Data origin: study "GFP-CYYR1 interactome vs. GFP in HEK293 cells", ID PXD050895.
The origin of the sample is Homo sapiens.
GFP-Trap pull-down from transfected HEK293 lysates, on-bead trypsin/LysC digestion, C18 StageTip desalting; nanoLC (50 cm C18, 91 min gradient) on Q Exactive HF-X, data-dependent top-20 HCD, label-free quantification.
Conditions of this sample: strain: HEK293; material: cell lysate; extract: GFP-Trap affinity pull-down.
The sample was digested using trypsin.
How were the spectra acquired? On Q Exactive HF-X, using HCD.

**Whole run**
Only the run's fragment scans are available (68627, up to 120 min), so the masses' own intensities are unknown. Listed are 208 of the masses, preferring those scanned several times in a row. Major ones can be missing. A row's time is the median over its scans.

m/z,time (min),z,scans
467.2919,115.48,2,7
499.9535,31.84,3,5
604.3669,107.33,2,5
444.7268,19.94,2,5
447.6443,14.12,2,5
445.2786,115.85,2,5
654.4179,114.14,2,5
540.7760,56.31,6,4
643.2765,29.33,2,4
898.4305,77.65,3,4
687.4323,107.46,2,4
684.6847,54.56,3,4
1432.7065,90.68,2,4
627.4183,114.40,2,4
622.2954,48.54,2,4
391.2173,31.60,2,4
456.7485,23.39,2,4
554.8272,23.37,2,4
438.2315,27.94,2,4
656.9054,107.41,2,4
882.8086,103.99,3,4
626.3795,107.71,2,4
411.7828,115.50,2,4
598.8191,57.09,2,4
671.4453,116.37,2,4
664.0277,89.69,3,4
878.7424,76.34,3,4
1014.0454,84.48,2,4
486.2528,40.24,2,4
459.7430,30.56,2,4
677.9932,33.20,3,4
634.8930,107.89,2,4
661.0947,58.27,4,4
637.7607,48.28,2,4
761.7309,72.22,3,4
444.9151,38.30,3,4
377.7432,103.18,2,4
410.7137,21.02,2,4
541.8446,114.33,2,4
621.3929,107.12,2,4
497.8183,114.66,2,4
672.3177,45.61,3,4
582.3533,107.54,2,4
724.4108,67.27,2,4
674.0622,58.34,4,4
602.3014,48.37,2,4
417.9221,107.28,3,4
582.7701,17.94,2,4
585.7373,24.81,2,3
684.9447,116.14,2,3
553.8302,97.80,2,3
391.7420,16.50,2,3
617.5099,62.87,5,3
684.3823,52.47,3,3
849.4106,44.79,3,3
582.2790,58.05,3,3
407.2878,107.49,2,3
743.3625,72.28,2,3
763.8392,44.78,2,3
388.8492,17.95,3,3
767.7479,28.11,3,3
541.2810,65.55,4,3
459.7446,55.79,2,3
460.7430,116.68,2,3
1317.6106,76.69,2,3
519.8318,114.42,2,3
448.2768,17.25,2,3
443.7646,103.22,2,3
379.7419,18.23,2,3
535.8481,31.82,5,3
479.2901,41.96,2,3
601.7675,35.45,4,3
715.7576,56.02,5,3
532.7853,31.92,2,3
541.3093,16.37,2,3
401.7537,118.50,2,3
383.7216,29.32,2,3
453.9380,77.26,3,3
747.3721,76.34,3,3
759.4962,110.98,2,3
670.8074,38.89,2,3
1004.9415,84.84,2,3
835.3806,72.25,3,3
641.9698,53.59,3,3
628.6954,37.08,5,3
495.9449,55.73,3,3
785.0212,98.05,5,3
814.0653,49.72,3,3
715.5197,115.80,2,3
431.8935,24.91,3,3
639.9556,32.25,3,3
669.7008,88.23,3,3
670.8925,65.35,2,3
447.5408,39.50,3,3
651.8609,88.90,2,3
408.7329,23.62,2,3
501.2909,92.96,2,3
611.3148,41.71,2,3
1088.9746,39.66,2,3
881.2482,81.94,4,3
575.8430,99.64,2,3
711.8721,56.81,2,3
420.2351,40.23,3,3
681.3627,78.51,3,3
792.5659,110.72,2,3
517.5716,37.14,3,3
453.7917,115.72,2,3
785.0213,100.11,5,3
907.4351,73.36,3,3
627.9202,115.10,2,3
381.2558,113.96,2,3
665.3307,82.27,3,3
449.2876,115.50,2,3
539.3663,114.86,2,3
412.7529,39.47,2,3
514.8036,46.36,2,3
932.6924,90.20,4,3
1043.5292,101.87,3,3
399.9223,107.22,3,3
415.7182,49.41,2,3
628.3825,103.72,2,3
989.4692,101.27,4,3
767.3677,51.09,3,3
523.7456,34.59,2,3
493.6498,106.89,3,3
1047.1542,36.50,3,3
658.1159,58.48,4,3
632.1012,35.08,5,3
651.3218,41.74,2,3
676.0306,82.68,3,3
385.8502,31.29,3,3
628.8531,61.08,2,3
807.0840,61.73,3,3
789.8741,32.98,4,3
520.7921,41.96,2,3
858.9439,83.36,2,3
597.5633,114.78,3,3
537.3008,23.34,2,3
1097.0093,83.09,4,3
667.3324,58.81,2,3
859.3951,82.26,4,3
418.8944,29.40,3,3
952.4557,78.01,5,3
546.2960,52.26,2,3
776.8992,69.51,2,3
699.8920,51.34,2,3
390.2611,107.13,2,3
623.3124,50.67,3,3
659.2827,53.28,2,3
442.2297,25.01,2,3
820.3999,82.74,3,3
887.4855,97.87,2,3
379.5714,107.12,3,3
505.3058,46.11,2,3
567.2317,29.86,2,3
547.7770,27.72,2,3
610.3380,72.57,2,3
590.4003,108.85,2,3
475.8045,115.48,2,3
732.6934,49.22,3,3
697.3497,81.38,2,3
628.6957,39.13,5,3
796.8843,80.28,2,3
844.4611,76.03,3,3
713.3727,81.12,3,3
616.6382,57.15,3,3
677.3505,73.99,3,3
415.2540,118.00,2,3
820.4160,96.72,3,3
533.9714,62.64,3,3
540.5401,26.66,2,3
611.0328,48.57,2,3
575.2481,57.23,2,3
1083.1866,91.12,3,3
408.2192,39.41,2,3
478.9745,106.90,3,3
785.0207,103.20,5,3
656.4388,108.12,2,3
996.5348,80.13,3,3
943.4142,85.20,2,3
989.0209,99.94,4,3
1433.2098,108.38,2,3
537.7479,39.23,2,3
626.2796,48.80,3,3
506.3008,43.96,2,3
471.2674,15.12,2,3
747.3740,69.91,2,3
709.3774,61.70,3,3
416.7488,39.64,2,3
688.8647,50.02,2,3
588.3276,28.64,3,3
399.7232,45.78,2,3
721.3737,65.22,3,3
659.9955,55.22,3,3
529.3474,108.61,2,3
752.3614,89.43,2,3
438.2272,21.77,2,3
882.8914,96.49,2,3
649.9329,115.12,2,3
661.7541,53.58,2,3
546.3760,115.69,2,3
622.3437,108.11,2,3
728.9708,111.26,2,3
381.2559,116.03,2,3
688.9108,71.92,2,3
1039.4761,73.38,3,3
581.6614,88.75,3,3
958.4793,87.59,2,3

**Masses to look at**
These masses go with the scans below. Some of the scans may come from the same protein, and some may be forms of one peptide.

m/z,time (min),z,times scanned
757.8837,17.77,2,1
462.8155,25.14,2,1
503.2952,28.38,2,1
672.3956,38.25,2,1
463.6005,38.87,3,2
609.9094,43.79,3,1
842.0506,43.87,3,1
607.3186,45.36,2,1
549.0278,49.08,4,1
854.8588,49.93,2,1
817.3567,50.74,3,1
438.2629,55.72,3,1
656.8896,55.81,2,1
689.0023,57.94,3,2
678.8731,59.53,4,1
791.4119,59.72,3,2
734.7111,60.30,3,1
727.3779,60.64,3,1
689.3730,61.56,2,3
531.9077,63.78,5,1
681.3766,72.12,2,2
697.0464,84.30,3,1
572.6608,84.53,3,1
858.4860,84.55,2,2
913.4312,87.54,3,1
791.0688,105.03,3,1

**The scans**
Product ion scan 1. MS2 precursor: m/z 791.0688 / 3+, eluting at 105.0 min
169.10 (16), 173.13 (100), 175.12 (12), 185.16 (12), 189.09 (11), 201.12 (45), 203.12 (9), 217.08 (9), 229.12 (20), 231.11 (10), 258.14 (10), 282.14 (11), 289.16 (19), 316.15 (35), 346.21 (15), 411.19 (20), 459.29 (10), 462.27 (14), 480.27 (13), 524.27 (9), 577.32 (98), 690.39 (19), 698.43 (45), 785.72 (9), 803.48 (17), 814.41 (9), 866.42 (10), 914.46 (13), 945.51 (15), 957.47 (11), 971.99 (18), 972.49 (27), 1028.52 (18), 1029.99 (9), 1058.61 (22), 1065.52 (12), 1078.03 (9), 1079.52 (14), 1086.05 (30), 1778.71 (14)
Possible sequences:
1. SLDLDSIIAEVKAQYEDIAQK with a sodium ion in place of a proton (+21.982 Da); the site is not settled 90%
Assigned peaks: 173.13: a2, 201.12: b2, 229.12: LD internal, 258.14: y2-NH3, 316.15: b3, 346.21: y3, 459.29: y4, 524.27: y9-H2O++, 814.41: y14++, 866.42: y7, 914.46: y16++, 971.99: y17++, 972.49: y17++ 13C, 1028.52: y18++, 1065.52: y9, 1079.52: b10, 1086.05: y19++

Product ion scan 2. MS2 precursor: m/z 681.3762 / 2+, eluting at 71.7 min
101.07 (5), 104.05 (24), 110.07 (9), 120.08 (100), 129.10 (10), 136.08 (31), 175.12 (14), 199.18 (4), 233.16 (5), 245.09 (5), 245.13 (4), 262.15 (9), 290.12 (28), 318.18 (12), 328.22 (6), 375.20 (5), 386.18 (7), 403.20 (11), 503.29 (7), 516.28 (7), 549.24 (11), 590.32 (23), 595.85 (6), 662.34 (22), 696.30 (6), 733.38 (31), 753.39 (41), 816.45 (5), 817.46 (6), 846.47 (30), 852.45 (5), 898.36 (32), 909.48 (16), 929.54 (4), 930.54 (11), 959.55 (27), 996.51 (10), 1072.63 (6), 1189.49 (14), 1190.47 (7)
Possible sequences:
1. TGMILLAGEITSR 99%
Assigned peaks: 104.05: imm M, 175.12: y1, 245.13: y2-NH3, 262.15: y2, 290.12: b3, 375.20: a4, 403.20: b4, 516.28: b5, 662.34: y6, 733.38: y7, 846.47: y8, 959.55: y9, 1072.63: y10

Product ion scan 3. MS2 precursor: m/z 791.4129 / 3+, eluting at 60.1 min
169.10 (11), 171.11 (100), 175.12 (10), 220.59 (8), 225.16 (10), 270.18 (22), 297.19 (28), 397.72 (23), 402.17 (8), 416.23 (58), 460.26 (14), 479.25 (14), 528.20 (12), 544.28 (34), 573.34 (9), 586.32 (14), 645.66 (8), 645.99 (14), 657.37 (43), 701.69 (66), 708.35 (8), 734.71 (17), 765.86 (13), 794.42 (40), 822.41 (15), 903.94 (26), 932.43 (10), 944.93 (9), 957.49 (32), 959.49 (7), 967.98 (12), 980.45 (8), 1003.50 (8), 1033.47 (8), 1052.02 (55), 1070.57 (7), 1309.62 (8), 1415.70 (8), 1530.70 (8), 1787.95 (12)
Possible sequences:
1. AVVPAKYLDEDTIYHLQPSGR 99%
Assigned peaks: 169.10: PA internal, 171.11: b2, 175.12: y1, 270.18: b3, 297.19: PAK internal, 397.72: y7++, 416.23: y4, 460.26: PAKY internal, 479.25: y8++, 544.28: y5, 573.34: PAKYL internal, 586.32: y10++, 657.37: y6, 701.69: y18+++, 708.35: y12++, 734.71: y19+++, 765.86: y13++, 794.42: y7, 822.41: y14++, 903.94: y15++, 957.49: y8, 967.98: y16++, 1003.50: y17++, 1052.02: y18++, 1070.57: y9, 1415.70: y12, 1530.70: y13

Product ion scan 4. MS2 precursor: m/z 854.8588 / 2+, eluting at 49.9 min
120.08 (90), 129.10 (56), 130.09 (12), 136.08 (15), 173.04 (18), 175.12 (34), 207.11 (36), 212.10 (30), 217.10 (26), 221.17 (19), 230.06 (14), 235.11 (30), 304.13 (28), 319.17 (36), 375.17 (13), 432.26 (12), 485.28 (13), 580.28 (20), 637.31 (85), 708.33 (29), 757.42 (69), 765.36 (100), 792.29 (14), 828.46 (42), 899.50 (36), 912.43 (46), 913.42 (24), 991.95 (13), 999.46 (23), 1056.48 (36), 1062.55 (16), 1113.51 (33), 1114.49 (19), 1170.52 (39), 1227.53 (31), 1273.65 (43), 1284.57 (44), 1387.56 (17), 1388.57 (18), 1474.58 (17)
Possible sequences:
1. FSSCGGGGGSFGAGGGFGSR 99%
Assigned peaks: 120.08: imm F, 175.12: y1, 207.11: a2, 217.10: b2-H2O, 235.11: b2, 304.13: b3-H2O, 319.17: y3, 580.28: y6, 637.31: y7, 708.33: y8, 765.36: y9, 912.43: y10, 999.46: y11, 1056.48: y12, 1113.51: y13, 1170.52: y14, 1227.53: y15, 1284.57: y16, 1387.56: y17, 1388.57: y17 13C, 1474.58: y18
Looks chimeric with: TSCGSPNYAAPEVISGR [z=2] - 432.26: y4, 757.42: y7, 828.46: y8, 899.50: y9, 1273.65: y12

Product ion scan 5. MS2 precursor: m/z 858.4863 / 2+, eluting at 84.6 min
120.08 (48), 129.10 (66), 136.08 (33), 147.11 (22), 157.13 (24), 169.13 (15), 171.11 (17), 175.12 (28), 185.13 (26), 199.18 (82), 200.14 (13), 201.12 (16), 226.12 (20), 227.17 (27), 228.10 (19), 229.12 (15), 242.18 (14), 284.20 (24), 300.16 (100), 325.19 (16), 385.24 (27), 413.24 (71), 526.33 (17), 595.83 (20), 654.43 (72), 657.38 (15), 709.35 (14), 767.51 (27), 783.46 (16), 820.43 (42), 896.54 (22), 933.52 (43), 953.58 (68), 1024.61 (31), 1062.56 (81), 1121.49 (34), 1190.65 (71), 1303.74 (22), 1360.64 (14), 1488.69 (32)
Possible sequences:
1. AIDLLKEIYTNLGPR 99%
Assigned peaks: 136.08: imm Y, 157.13: a2, 171.11: LG internal, 175.12: y1, 185.13: b2, 199.18: LL-CO internal, 201.12: ID-CO internal, 227.17: LL internal, 229.12: ID internal, 242.18: LK internal, 300.16: b3, 385.24: a4, 413.24: b4, 526.33: b5, 595.83: y10++, 783.46: b7, 820.43: y7, 896.54: b8, 933.52: y8, 1062.56: y9, 1190.65: y10, 1303.74: y11

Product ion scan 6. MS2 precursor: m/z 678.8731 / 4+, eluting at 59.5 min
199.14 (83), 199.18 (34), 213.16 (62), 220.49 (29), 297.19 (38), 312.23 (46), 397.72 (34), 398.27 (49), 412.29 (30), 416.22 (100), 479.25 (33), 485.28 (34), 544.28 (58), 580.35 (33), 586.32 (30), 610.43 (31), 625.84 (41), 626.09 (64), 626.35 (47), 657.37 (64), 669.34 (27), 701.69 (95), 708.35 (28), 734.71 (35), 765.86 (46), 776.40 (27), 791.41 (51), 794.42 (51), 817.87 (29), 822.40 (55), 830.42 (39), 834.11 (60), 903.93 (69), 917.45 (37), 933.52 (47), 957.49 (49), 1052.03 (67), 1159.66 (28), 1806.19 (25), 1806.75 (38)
Relative to scan 3, the neutral mass is about 340.25 Da heavier. Shared peaks include that scan's y10++, y12++, y13++, y14++, y15++, y18++, y18+++ and y19+++. Shifted by that mass: that scan's b3 to 610.43 (b6 here).
Possible sequences:
1. VIKAVVPAKYLDEDTIYHLQPSGR 99%
Assigned peaks: 199.14: VV internal, 213.16: b2, 297.19: PAK internal, 397.72: y7++, 398.27: KAVV internal, 412.29: b4, 416.22: y4, 479.25: y8++, 544.28: y5, 586.32: y10++, 610.43: b6, 625.84: y22++++, 626.09: y22++++ 13C, 657.37: y6, 669.34: y17+++, 701.69: y18+++, 708.35: y12++, 734.71: y19+++, 765.86: y13++, 776.40: y7-H2O, 791.41: y21+++, 794.42: y7, 822.40: y14++, 834.11: y22+++, 903.93: y15++, 957.49: y8, 1052.03: y18++

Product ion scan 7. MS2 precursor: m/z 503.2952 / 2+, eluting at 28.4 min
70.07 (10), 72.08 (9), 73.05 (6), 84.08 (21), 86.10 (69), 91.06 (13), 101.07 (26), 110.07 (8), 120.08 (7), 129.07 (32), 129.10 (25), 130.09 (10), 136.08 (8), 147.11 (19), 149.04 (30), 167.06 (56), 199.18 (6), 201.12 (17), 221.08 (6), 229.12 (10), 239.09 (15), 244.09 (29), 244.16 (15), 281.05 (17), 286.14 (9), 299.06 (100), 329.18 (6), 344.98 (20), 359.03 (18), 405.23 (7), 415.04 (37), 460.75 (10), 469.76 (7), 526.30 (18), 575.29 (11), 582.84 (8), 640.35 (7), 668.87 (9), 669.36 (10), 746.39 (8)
Possible sequences:
1. RGAYLNALK 90%
Assigned peaks: 84.08: imm K-NH3, 86.10: imm L/I, 129.10: y1-H2O, 130.09: y1-NH3, 136.08: imm Y, 147.11: y1, 329.18: b6-H2O++, 746.39: b7

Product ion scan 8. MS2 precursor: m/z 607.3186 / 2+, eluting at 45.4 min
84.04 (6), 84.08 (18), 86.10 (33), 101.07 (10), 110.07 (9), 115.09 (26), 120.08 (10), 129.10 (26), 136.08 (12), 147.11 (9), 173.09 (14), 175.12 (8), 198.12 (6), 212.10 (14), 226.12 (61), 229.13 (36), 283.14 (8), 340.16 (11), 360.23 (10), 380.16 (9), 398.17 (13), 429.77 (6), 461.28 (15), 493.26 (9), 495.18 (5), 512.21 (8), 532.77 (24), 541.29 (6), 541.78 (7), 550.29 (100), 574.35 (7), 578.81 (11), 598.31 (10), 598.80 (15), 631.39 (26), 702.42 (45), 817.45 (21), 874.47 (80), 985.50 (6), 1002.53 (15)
Possible sequences:
1. GGPQGDAGLTGRK 99%
Assigned peaks: 84.04: imm Q-NH3, 84.08: imm K-NH3, 86.10: imm L/I, 101.07: imm Q, 129.10: y1-H2O, 147.11: y1, 198.12: PQ-CO internal, 212.10: b3, 226.12: PQ internal, 283.14: GPQ internal, 340.16: b4, 360.23: y3, 380.16: b5-NH3, 398.17: PQGD internal, 461.28: y4, 493.26: y10-NH3++, 495.18: b6-NH3, 512.21: b6, 541.29: y11-H2O++, 541.78: y11-NH3++, 550.29: y11++, 578.81: y12++, 598.31: prec-H2O++, 598.80: prec-NH3++, 631.39: y6, 702.42: y7, 817.45: y8, 874.47: y9, 985.50: y10-NH3, 1002.53: y10

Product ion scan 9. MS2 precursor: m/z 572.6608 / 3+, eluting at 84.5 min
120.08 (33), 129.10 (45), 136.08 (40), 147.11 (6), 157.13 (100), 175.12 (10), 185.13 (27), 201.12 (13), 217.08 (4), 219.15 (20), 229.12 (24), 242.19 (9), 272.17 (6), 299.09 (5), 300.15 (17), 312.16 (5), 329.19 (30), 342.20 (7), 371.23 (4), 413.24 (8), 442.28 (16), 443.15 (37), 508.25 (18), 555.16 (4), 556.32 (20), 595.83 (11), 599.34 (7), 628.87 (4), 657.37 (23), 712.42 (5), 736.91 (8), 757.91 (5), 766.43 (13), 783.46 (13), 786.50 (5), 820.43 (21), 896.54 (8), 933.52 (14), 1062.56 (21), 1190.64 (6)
Same neutral mass as scan 5, in a different charge state and at about the same time. The peaks in common include that scan's b7, b8, y1, y7, y8, y9, y10 and y10++.
Possible sequences:
1. AIDLLKEIYTNLGPR 99%
Assigned peaks: 136.08: imm Y, 157.13: a2, 175.12: y1, 185.13: b2, 201.12: ID-CO internal, 229.12: ID internal, 242.19: LK internal, 272.17: y2, 300.15: b3, 312.16: y3-NH3, 329.19: y3, 342.20: IDL internal, 371.23: LKE internal, 413.24: b4, 442.28: y4, 556.32: y5, 595.83: y10++, 657.37: y6, 757.91: y13-NH3++, 766.43: y13++, 783.46: b7, 820.43: y7, 896.54: b8, 933.52: y8, 1062.56: y9, 1190.64: y10

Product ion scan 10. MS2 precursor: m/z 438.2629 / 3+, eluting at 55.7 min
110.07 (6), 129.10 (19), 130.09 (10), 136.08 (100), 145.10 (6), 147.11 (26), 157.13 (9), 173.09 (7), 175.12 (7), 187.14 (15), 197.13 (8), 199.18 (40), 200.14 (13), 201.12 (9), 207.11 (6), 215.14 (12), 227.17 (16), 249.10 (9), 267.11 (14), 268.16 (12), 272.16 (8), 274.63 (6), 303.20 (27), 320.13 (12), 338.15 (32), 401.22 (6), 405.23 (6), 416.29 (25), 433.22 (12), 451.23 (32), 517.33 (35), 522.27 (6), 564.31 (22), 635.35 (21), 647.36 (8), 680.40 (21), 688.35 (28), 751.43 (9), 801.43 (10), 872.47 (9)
Possible sequences:
1. LLLTAIGYGHVR 90%
Assigned peaks: 110.07: imm H, 136.08: imm Y, 175.12: y1, 199.18: a2, 227.17: b2, 401.22: y7++, 688.35: y6, 801.43: y7, 872.47: y8
Looks chimeric with: EHALLAYTLGVK [z=3] - 147.11: y1, 267.11: b2, 303.20: y3, 338.15: b3, 416.29: y4, 451.23: b4, 517.33: y5, 564.31: b5, 635.35: b6, 680.40: y6, 751.43: y7

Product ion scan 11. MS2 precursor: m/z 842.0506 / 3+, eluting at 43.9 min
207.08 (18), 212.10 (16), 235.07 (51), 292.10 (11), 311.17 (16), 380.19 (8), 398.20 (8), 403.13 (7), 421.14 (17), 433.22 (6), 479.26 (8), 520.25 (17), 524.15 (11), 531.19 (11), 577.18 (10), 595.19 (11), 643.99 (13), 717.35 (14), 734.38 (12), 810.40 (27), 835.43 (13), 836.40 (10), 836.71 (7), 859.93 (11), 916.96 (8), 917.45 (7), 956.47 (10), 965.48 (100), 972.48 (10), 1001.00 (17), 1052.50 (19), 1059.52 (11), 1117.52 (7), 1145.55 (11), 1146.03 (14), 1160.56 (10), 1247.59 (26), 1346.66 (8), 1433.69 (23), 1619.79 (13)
Possible sequences:
1. M[+15.9949]SGECAPNVSVSVSTSHTTISGGGSR 99%
Assigned peaks: 207.08: a2, 212.10: PN internal, 235.07: b2, 292.10: b3, 311.17: PNV internal, 398.20: PNVS internal, 403.13: b4-H2O, 421.14: b4, 433.22: y5, 520.25: y6, 524.15: b5, 531.19: b6-CH4SO, 577.18: b6-H2O, 595.19: b6, 717.35: y15++, 734.38: y8, 810.40: y17++, 835.43: y9, 859.93: y18++, 916.96: y19++, 956.47: y20-H2O++, 965.48: y20++, 972.48: y10, 1001.00: y21++, 1052.50: y22++, 1059.52: y11, 1145.55: y24++, 1160.56: y12, 1247.59: y13, 1346.66: y14, 1433.69: y15, 1619.79: y17

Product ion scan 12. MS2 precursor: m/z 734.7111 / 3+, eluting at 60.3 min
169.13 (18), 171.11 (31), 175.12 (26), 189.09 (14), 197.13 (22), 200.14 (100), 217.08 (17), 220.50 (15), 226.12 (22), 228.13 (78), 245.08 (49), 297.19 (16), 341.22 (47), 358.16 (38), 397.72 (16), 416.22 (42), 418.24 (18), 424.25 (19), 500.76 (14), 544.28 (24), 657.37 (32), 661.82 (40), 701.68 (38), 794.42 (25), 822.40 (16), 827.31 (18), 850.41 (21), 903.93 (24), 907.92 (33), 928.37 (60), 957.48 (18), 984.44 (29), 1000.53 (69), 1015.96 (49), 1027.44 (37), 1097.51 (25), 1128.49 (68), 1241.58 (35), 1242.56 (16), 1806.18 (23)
Relative to scan 3, this peptide measures about 170.11 Da lighter. The peaks in common include scan 3's y5, y6, y7, y7++, y8, y14++, y15++ and y18+++.
Possible sequences:
1. VPAKYLDEDTIYHLQPSGR 99%
Assigned peaks: 169.13: a2, 175.12: y1, 197.13: b2, 297.19: PAK internal, 358.16: LDE internal, 397.72: y7++, 416.22: y4, 544.28: y5, 657.37: y6, 701.68: y18+++, 794.42: y7, 822.40: y14++, 903.93: y15++, 957.48: y8

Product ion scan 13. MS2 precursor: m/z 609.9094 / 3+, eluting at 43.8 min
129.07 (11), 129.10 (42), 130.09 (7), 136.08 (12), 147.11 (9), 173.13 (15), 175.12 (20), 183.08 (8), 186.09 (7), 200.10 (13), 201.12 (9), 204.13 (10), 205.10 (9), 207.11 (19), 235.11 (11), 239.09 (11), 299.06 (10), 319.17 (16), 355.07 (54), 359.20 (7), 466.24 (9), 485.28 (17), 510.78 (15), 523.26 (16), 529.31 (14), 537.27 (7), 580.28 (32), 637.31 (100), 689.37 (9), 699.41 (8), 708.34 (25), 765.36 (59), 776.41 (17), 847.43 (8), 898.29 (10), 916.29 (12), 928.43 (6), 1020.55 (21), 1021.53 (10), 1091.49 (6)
Against scan 4, the neutral mass is about 119.00 Da heavier. The peaks in common include that scan's b2, y1, y3, y6, y7, y8 and y9.
Possible sequences:
1. FSSC[+119.0041]GGGGGSFGAGGGFGSR 75%
Assigned peaks: 129.07: GA internal, 175.12: y1, 186.09: GAG internal, 205.10: FG internal, 207.11: a2, 235.11: b2, 319.17: y3, 466.24: y4, 523.26: y5, 580.28: y6, 637.31: y7, 708.34: y8, 765.36: y9, 898.29: b10-H2O, 916.29: b10

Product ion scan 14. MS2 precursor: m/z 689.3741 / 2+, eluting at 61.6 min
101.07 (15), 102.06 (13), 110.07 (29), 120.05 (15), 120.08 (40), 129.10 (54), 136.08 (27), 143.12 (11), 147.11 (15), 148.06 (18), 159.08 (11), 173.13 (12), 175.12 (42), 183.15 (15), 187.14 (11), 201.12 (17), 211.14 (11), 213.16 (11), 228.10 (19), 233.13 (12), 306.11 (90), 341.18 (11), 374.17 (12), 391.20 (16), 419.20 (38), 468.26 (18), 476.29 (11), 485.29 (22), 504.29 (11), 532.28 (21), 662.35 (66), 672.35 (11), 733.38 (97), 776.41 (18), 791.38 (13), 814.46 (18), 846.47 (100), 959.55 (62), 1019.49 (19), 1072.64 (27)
Relative to scan 2, the neutral mass is about 16.00 Da heavier. Recurring here: that scan's y1, y6, y7, y8, y9 and y10. Moved by the same mass: that scan's b3 to 306.11, b4 to 419.20, b5 to 532.28.
Possible sequences:
1. TGM[+15.9949]ILLAGEITSR 99%
Assigned peaks: 102.06: imm E, 159.08: b2, 175.12: y1, 306.11: b3, 391.20: a4, 419.20: b4, 476.29: y4, 504.29: a5, 532.28: b5, 662.35: y6, 733.38: y7, 846.47: y8, 959.55: y9, 1072.64: y10

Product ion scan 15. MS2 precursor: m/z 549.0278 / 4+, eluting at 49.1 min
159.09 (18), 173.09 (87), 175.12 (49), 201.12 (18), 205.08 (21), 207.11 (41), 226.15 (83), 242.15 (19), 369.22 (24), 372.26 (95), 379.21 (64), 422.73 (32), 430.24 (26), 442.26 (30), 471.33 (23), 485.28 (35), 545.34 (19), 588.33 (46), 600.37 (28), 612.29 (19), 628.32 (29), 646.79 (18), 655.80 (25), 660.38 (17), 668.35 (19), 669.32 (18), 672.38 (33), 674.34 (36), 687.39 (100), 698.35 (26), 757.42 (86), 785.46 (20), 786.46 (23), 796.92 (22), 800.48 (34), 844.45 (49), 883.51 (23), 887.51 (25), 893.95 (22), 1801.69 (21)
Possible sequences:
1. TAAYGHFGRDSFPWEVPKK 90%
Assigned peaks: 159.09: imm W, 173.09: b2, 372.26: y3, 442.26: y7++, 471.33: y4, 600.37: y5, 646.79: b12-H2O++, 655.80: b12++, 674.34: y17+++, 786.46: y6, 796.92: y13++, 883.51: y7, 893.95: y15++
Looks chimeric with: RVQFGVLSPDELKR [z=3] - 175.12: y1, 545.34: y4, 588.33: b5, 687.39: b6, 757.42: y6, 800.48: b7, 844.45: y7, 887.51: b8

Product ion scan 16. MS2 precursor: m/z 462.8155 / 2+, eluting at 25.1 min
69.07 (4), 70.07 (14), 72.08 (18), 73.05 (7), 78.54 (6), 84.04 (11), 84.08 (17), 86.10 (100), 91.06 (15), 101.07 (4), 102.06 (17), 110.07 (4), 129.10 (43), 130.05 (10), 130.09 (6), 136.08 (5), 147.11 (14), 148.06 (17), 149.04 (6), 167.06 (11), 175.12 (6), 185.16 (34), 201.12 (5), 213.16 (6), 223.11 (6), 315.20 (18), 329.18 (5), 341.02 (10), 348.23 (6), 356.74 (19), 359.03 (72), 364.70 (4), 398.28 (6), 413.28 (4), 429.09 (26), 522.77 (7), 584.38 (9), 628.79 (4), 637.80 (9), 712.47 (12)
Possible sequences:
1. VIKAVVPAK 99%
Assigned peaks: 70.07: imm P, 72.08: imm V, 84.08: imm K-NH3, 86.10: imm L/I, 129.10: y1-H2O, 130.09: y1-NH3, 147.11: y1, 185.16: a2, 201.12: y2-NH3, 213.16: b2, 315.20: y3, 348.23: y7-NH3++, 356.74: y7++, 398.28: KAVV internal, 413.28: y8++, 584.38: y6, 712.47: y7

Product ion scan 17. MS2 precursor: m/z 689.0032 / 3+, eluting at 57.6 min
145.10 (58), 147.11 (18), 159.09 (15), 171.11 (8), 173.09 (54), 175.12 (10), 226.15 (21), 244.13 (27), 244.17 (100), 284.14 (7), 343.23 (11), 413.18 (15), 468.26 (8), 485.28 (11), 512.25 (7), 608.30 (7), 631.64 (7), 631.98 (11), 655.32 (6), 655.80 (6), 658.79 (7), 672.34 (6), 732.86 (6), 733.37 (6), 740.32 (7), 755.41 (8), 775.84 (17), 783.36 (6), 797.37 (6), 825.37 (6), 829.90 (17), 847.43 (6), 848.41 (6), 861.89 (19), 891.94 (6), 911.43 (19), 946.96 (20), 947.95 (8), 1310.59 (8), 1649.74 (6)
Compared with scan 15, the neutral mass is about 128.09 Da lighter. Recurring here: that scan's b2 and b12++. Moved by the same mass, divided by the ion's charge: that scan's y3 to 244.17 (y2 here), y4 to 343.23 (y3 here), y7 to 755.41 (y6 here), y13++ to 732.86 (y12++ here), y15++ to 829.90 (y14++ here).
Possible sequences:
1. TAAYGHFGRDSFPWEVPK 99%
Assigned peaks: 145.10: a2, 147.11: y1, 159.09: imm W, 173.09: b2, 226.15: y2-H2O, 244.13: b3, 244.17: y2, 284.14: PW internal, 343.23: y3, 413.18: PWE internal, 512.25: PWEV internal, 631.64: y16+++, 631.98: y16+++ 13C, 655.32: y17+++, 655.80: b12++, 732.86: y12++, 733.37: y12++ 13C, 755.41: y6, 797.37: b14++, 829.90: y14++, 861.89: b15++, 946.96: y16++, 1310.59: b12

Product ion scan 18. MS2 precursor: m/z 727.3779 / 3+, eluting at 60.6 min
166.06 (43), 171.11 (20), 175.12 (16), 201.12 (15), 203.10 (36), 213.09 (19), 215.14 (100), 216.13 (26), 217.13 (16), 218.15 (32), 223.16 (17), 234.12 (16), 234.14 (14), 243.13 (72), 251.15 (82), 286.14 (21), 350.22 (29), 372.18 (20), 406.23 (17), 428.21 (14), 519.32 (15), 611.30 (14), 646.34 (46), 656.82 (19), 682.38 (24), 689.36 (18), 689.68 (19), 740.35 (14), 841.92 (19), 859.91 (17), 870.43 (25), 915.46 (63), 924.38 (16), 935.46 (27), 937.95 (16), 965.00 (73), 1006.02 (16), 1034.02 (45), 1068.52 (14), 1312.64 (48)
Possible sequences:
1. IGDVVRINSDDSNLYLTASK 90%
Assigned peaks: 171.11: b2, 216.13: y2-H2O, 234.14: y2, 286.14: b3, 406.23: y4, 682.38: y6, 689.68: y19+++, 1034.02: y19++
Looks chimeric with: LEEMGFKDTDPDSKPFSLQETYEAK [z=4] - 218.15: y2, 243.13: b2, 372.18: b3, 611.30: y5, 740.35: y6, 1068.52: y9, 1312.64: y11

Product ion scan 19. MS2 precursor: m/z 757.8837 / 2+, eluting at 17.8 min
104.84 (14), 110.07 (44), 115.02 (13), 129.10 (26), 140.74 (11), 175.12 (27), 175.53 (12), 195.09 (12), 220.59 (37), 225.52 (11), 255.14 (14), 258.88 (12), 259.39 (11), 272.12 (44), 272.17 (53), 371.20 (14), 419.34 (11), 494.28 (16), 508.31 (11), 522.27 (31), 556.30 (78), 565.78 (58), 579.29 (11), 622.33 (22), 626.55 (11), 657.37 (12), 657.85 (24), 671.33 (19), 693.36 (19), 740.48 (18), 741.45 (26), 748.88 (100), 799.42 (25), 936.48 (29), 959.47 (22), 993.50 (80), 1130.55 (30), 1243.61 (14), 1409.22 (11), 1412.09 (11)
Possible sequences:
1. EAALHGHKDFHPR 99%
Assigned peaks: 110.07: imm H, 175.12: y1, 195.09: HG internal, 255.14: y2-NH3, 272.12: b3, 272.17: y2, 494.28: a5, 522.27: b5, 556.30: y4, 565.78: y9++, 579.29: b6, 622.33: y10++, 657.85: y11++, 671.33: y5, 693.36: y12++, 748.88: prec-H2O++, 799.42: y6, 936.48: y7, 959.47: b9, 993.50: y8, 1130.55: y9, 1243.61: b11

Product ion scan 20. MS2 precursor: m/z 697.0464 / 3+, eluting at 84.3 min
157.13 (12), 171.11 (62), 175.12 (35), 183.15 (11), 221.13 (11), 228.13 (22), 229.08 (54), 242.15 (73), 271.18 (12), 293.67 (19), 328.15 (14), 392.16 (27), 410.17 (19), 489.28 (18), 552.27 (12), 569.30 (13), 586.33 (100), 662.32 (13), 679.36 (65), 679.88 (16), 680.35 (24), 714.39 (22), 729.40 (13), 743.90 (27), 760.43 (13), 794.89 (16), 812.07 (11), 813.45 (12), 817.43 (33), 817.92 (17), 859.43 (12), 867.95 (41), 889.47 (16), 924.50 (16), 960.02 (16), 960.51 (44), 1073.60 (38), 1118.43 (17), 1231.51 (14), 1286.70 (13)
Possible sequences:
1. VAALTFEANVLAELEKSGAR 99%
Assigned peaks: 171.11: b2, 175.12: y1, 242.15: b3, 679.36: y13++, 714.39: b7-H2O, 743.90: y14++, 760.43: y7, 817.43: y15++, 867.95: y16++, 889.47: y8, 924.50: y17++, 960.02: y18++, 960.51: y9, 1073.60: y10, 1286.70: y12

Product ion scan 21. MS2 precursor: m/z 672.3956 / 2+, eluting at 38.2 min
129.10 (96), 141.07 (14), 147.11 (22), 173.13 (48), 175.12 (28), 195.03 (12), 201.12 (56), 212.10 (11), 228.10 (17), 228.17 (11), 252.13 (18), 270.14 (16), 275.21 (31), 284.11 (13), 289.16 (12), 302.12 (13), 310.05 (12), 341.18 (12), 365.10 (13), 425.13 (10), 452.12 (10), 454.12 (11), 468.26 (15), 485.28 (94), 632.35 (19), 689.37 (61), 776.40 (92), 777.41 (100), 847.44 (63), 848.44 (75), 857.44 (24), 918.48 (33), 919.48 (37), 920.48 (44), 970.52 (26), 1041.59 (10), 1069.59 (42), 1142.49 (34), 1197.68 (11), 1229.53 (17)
Possible sequences:
1. SERELLEIVKK 90%
Assigned peaks: 129.10: y1-H2O, 147.11: y1, 275.21: y2, 857.44: b7, 970.52: b8, 1041.59: a9, 1069.59: b9, 1197.68: b10

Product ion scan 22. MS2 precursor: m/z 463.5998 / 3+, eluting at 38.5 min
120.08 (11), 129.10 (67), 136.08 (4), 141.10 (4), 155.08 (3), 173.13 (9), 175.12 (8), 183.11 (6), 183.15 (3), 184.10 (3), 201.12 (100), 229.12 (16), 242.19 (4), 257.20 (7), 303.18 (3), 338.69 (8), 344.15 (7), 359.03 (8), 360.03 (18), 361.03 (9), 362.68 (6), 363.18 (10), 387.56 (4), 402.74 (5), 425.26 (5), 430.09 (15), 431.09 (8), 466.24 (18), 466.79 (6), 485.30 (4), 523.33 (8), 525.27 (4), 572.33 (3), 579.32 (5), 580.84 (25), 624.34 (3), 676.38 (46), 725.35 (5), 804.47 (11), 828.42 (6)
Possible sequences:
1. DLDLKKPIYQR 99%
Assigned peaks: 136.08: imm Y, 175.12: y1, 201.12: a2, 229.12: b2, 242.19: LK internal, 257.20: KK internal, 303.18: y2, 338.69: y5++, 344.15: b3, 387.56: y9+++, 402.74: y6++, 425.26: y10+++, 466.24: y3, 466.79: y7++, 485.30: DLKK internal, 523.33: y8++, 572.33: y9-NH3++, 579.32: y4, 580.84: y9++, 676.38: y5, 804.47: y6

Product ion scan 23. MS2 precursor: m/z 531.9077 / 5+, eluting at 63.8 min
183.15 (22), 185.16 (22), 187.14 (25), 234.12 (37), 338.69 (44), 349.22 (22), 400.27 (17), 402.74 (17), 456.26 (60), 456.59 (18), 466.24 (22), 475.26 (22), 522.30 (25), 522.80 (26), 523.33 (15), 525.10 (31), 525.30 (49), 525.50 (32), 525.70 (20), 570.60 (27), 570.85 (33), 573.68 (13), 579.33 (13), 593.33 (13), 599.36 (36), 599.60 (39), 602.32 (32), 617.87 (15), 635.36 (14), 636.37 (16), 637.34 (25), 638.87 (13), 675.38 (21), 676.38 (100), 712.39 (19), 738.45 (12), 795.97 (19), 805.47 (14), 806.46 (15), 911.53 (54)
Compared with scan 22, this peptide measures about 1266.72 Da heavier. The peaks in common include scan 22's y3, y4, y5, y5++, y6++ and y8++.
Possible sequences:
1. NFDLRPGVIVRDLDLKKPIYQR 60%
Assigned peaks: 234.12: a2, 338.69: y5++, 349.22: y8+++, 402.74: y6++, 466.24: y3, 523.33: y8++, 579.33: y4, 676.38: y5

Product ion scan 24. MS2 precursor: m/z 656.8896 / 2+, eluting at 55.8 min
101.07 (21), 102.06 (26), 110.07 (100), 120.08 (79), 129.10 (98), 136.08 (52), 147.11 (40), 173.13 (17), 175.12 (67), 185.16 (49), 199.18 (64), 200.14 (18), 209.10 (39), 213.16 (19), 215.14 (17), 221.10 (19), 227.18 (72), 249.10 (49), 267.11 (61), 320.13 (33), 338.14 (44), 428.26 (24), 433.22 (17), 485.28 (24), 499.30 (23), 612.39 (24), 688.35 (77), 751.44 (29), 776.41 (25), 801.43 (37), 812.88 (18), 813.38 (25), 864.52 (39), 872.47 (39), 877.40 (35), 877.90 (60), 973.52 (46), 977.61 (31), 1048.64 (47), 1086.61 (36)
Same neutral mass as scan 10, at another charge and at about the same time. Shared peaks include scan 10's b2, y1, y6, y7 and y8.
Possible sequences:
1. LLLTAIGYGHVR 99%
Assigned peaks: 110.07: imm H, 136.08: imm Y, 175.12: y1, 199.18: a2, 227.18: b2, 688.35: y6, 801.43: y7, 872.47: y8, 973.52: y9, 1086.61: y10
Looks chimeric with: EHALLAYTLGVK [z=2] - 147.11: y1, 267.11: b2, 338.14: b3, 751.44: y7, 864.52: y8, 1048.64: y10

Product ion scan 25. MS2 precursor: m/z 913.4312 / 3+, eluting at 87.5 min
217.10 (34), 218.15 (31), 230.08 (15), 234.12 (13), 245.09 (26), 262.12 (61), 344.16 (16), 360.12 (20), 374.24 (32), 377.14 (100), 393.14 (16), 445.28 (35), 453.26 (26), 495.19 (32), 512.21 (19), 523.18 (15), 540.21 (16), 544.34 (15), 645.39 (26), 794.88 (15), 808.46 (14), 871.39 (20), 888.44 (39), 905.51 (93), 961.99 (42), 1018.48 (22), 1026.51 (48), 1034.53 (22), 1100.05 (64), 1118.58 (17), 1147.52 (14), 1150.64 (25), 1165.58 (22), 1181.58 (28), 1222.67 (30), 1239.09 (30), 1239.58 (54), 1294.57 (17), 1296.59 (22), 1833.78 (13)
Possible sequences:
1. FNDYFEFPRELDMEPYTVAGVAK 99%
Assigned peaks: 218.15: y2, 230.08: ND internal, 234.12: a2, 245.09: b2-NH3, 262.12: b2, 360.12: b3-NH3, 374.24: y4, 377.14: b3, 393.14: NDY internal, 445.28: y5, 453.26: y9++, 512.21: a4, 523.18: b4-NH3, 540.21: b4, 544.34: y6, 645.39: y7, 808.46: y8, 888.44: y16++, 905.51: y9, 961.99: y17++, 1026.51: y18++, 1100.05: y19++, 1147.52: b18++, 1165.58: y11, 1181.58: y20++, 1239.09: y21++, 1296.59: b22++, 1833.78: b14

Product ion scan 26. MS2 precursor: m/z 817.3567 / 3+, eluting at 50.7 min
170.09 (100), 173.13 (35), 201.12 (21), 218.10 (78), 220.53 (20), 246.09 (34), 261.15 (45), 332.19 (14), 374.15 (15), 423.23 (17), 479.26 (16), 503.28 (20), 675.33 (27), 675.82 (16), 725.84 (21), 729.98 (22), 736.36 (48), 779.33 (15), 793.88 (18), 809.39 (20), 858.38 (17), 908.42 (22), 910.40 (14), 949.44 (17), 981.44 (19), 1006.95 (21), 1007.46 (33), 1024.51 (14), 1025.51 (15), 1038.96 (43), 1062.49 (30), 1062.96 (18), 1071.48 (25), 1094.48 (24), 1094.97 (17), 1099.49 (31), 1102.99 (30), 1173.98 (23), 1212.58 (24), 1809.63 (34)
Possible sequences:
1. NMQDM[+15.9949]VEDYRNKYEDEINK 99%
Assigned peaks: 218.10: a2, 246.09: b2, 261.15: y2, 374.15: b3, 503.28: y4, 736.36: y11++, 793.88: y12++, 858.38: y13++, 910.40: y7, 949.44: y15-CH4SO++, 981.44: y15++, 1038.96: y16++, 1094.48: y17-NH3++, 1102.99: y17++

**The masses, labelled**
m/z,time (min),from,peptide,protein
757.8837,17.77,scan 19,EAALHGHKDFHPR,RAB34
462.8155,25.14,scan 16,VIKAVVPAK,MAT2A
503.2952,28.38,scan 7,RGAYLNALK,USP9X (or a close relative)
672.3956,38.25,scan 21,SERELLEIVKK,MAT2A
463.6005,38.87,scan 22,DLDLKKPIYQR,MAT2A
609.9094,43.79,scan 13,FSSC[+119.0041]GGGGGSFGAGGGFGSR (uncertain),"KRT1 (or a close relative), a contaminant, if the peptide is right"
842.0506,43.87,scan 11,M[+15.9949]SGECAPNVSVSVSTSHTTISGGGSR,"KRT1 (or a close relative), a contaminant"
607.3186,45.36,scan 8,GGPQGDAGLTGRK,MAT2A
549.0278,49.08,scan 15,TAAYGHFGRDSFPWEVPKK,MAT2A
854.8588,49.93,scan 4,FSSCGGGGGSFGAGGGFGSR,"KRT1 (or a close relative), a contaminant"
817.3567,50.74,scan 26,NMQDM[+15.9949]VEDYRNKYEDEINK,"KRT1 (or a close relative), a contaminant"
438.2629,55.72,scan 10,LLLTAIGYGHVR,USP9X (or a close relative)
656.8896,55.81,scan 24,LLLTAIGYGHVR,USP9X (or a close relative)
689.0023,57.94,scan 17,TAAYGHFGRDSFPWEVPK,MAT2A
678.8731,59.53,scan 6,VIKAVVPAKYLDEDTIYHLQPSGR,MAT2A
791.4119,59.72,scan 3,AVVPAKYLDEDTIYHLQPSGR,MAT2A
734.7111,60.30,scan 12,VPAKYLDEDTIYHLQPSGR,MAT2A
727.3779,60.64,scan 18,IGDVVRINSDDSNLYLTASK,RAB34
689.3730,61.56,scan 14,TGM[+15.9949]ILLAGEITSR,MAT2A
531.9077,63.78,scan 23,NFDLRPGVIVRDLDLKKPIYQR (uncertain),"MAT2A, if the peptide is right"
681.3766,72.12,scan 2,TGMILLAGEITSR,MAT2A
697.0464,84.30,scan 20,VAALTFEANVLAELEKSGAR,RAB34
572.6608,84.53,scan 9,AIDLLKEIYTNLGPR,USP9X (or a close relative)
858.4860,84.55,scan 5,AIDLLKEIYTNLGPR,USP9X (or a close relative)
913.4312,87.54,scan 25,FNDYFEFPRELDMEPYTVAGVAK,USP9X
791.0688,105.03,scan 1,"SLDLDSIIAEVKAQYEDIAQK plus a sodium ion in place of a proton (+21.982 Da), site not determined","KRT1 (or a close relative), a contaminant"

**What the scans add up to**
- Scans 1, 4, 11 and 26: 4 peptides of Keratin, type II cytoskeletal 1 (KRT1, P04264), a common contaminant. These scans cover residues 46-65, 258-276, 344-364 and 493-518 of its 644 residues. Scan 13 may belong here too.
- Scans 2, 3, 6, 8, 12, 14, 15, 16, 17, 21 and 22: 10 peptides of S-adenosylmethionine synthase isoform type-2 (MAT2A, P31153). These scans cover residues 62-74, 226-249, 253-265, 341-351 and 363-392 of its 395 residues. Scan 23 may belong here too.
- Scans 5, 7, 9, 10, 24 and 25: 4 peptides of Ubiquitin carboxyl-terminal hydrolase 9X (USP9X, Q93008). These scans cover residues 789-803, 1145-1153, 1157-1168 and 1812-1834 of its 2554 residues. 3 of the peptides could also come from a close relative.
- Scans 18, 19 and 20: 3 peptides of Ras-related protein Rab-34 (RAB34, Q9BZG1). These scans cover residues 23-35, 212-231 and 233-252 of its 259 residues.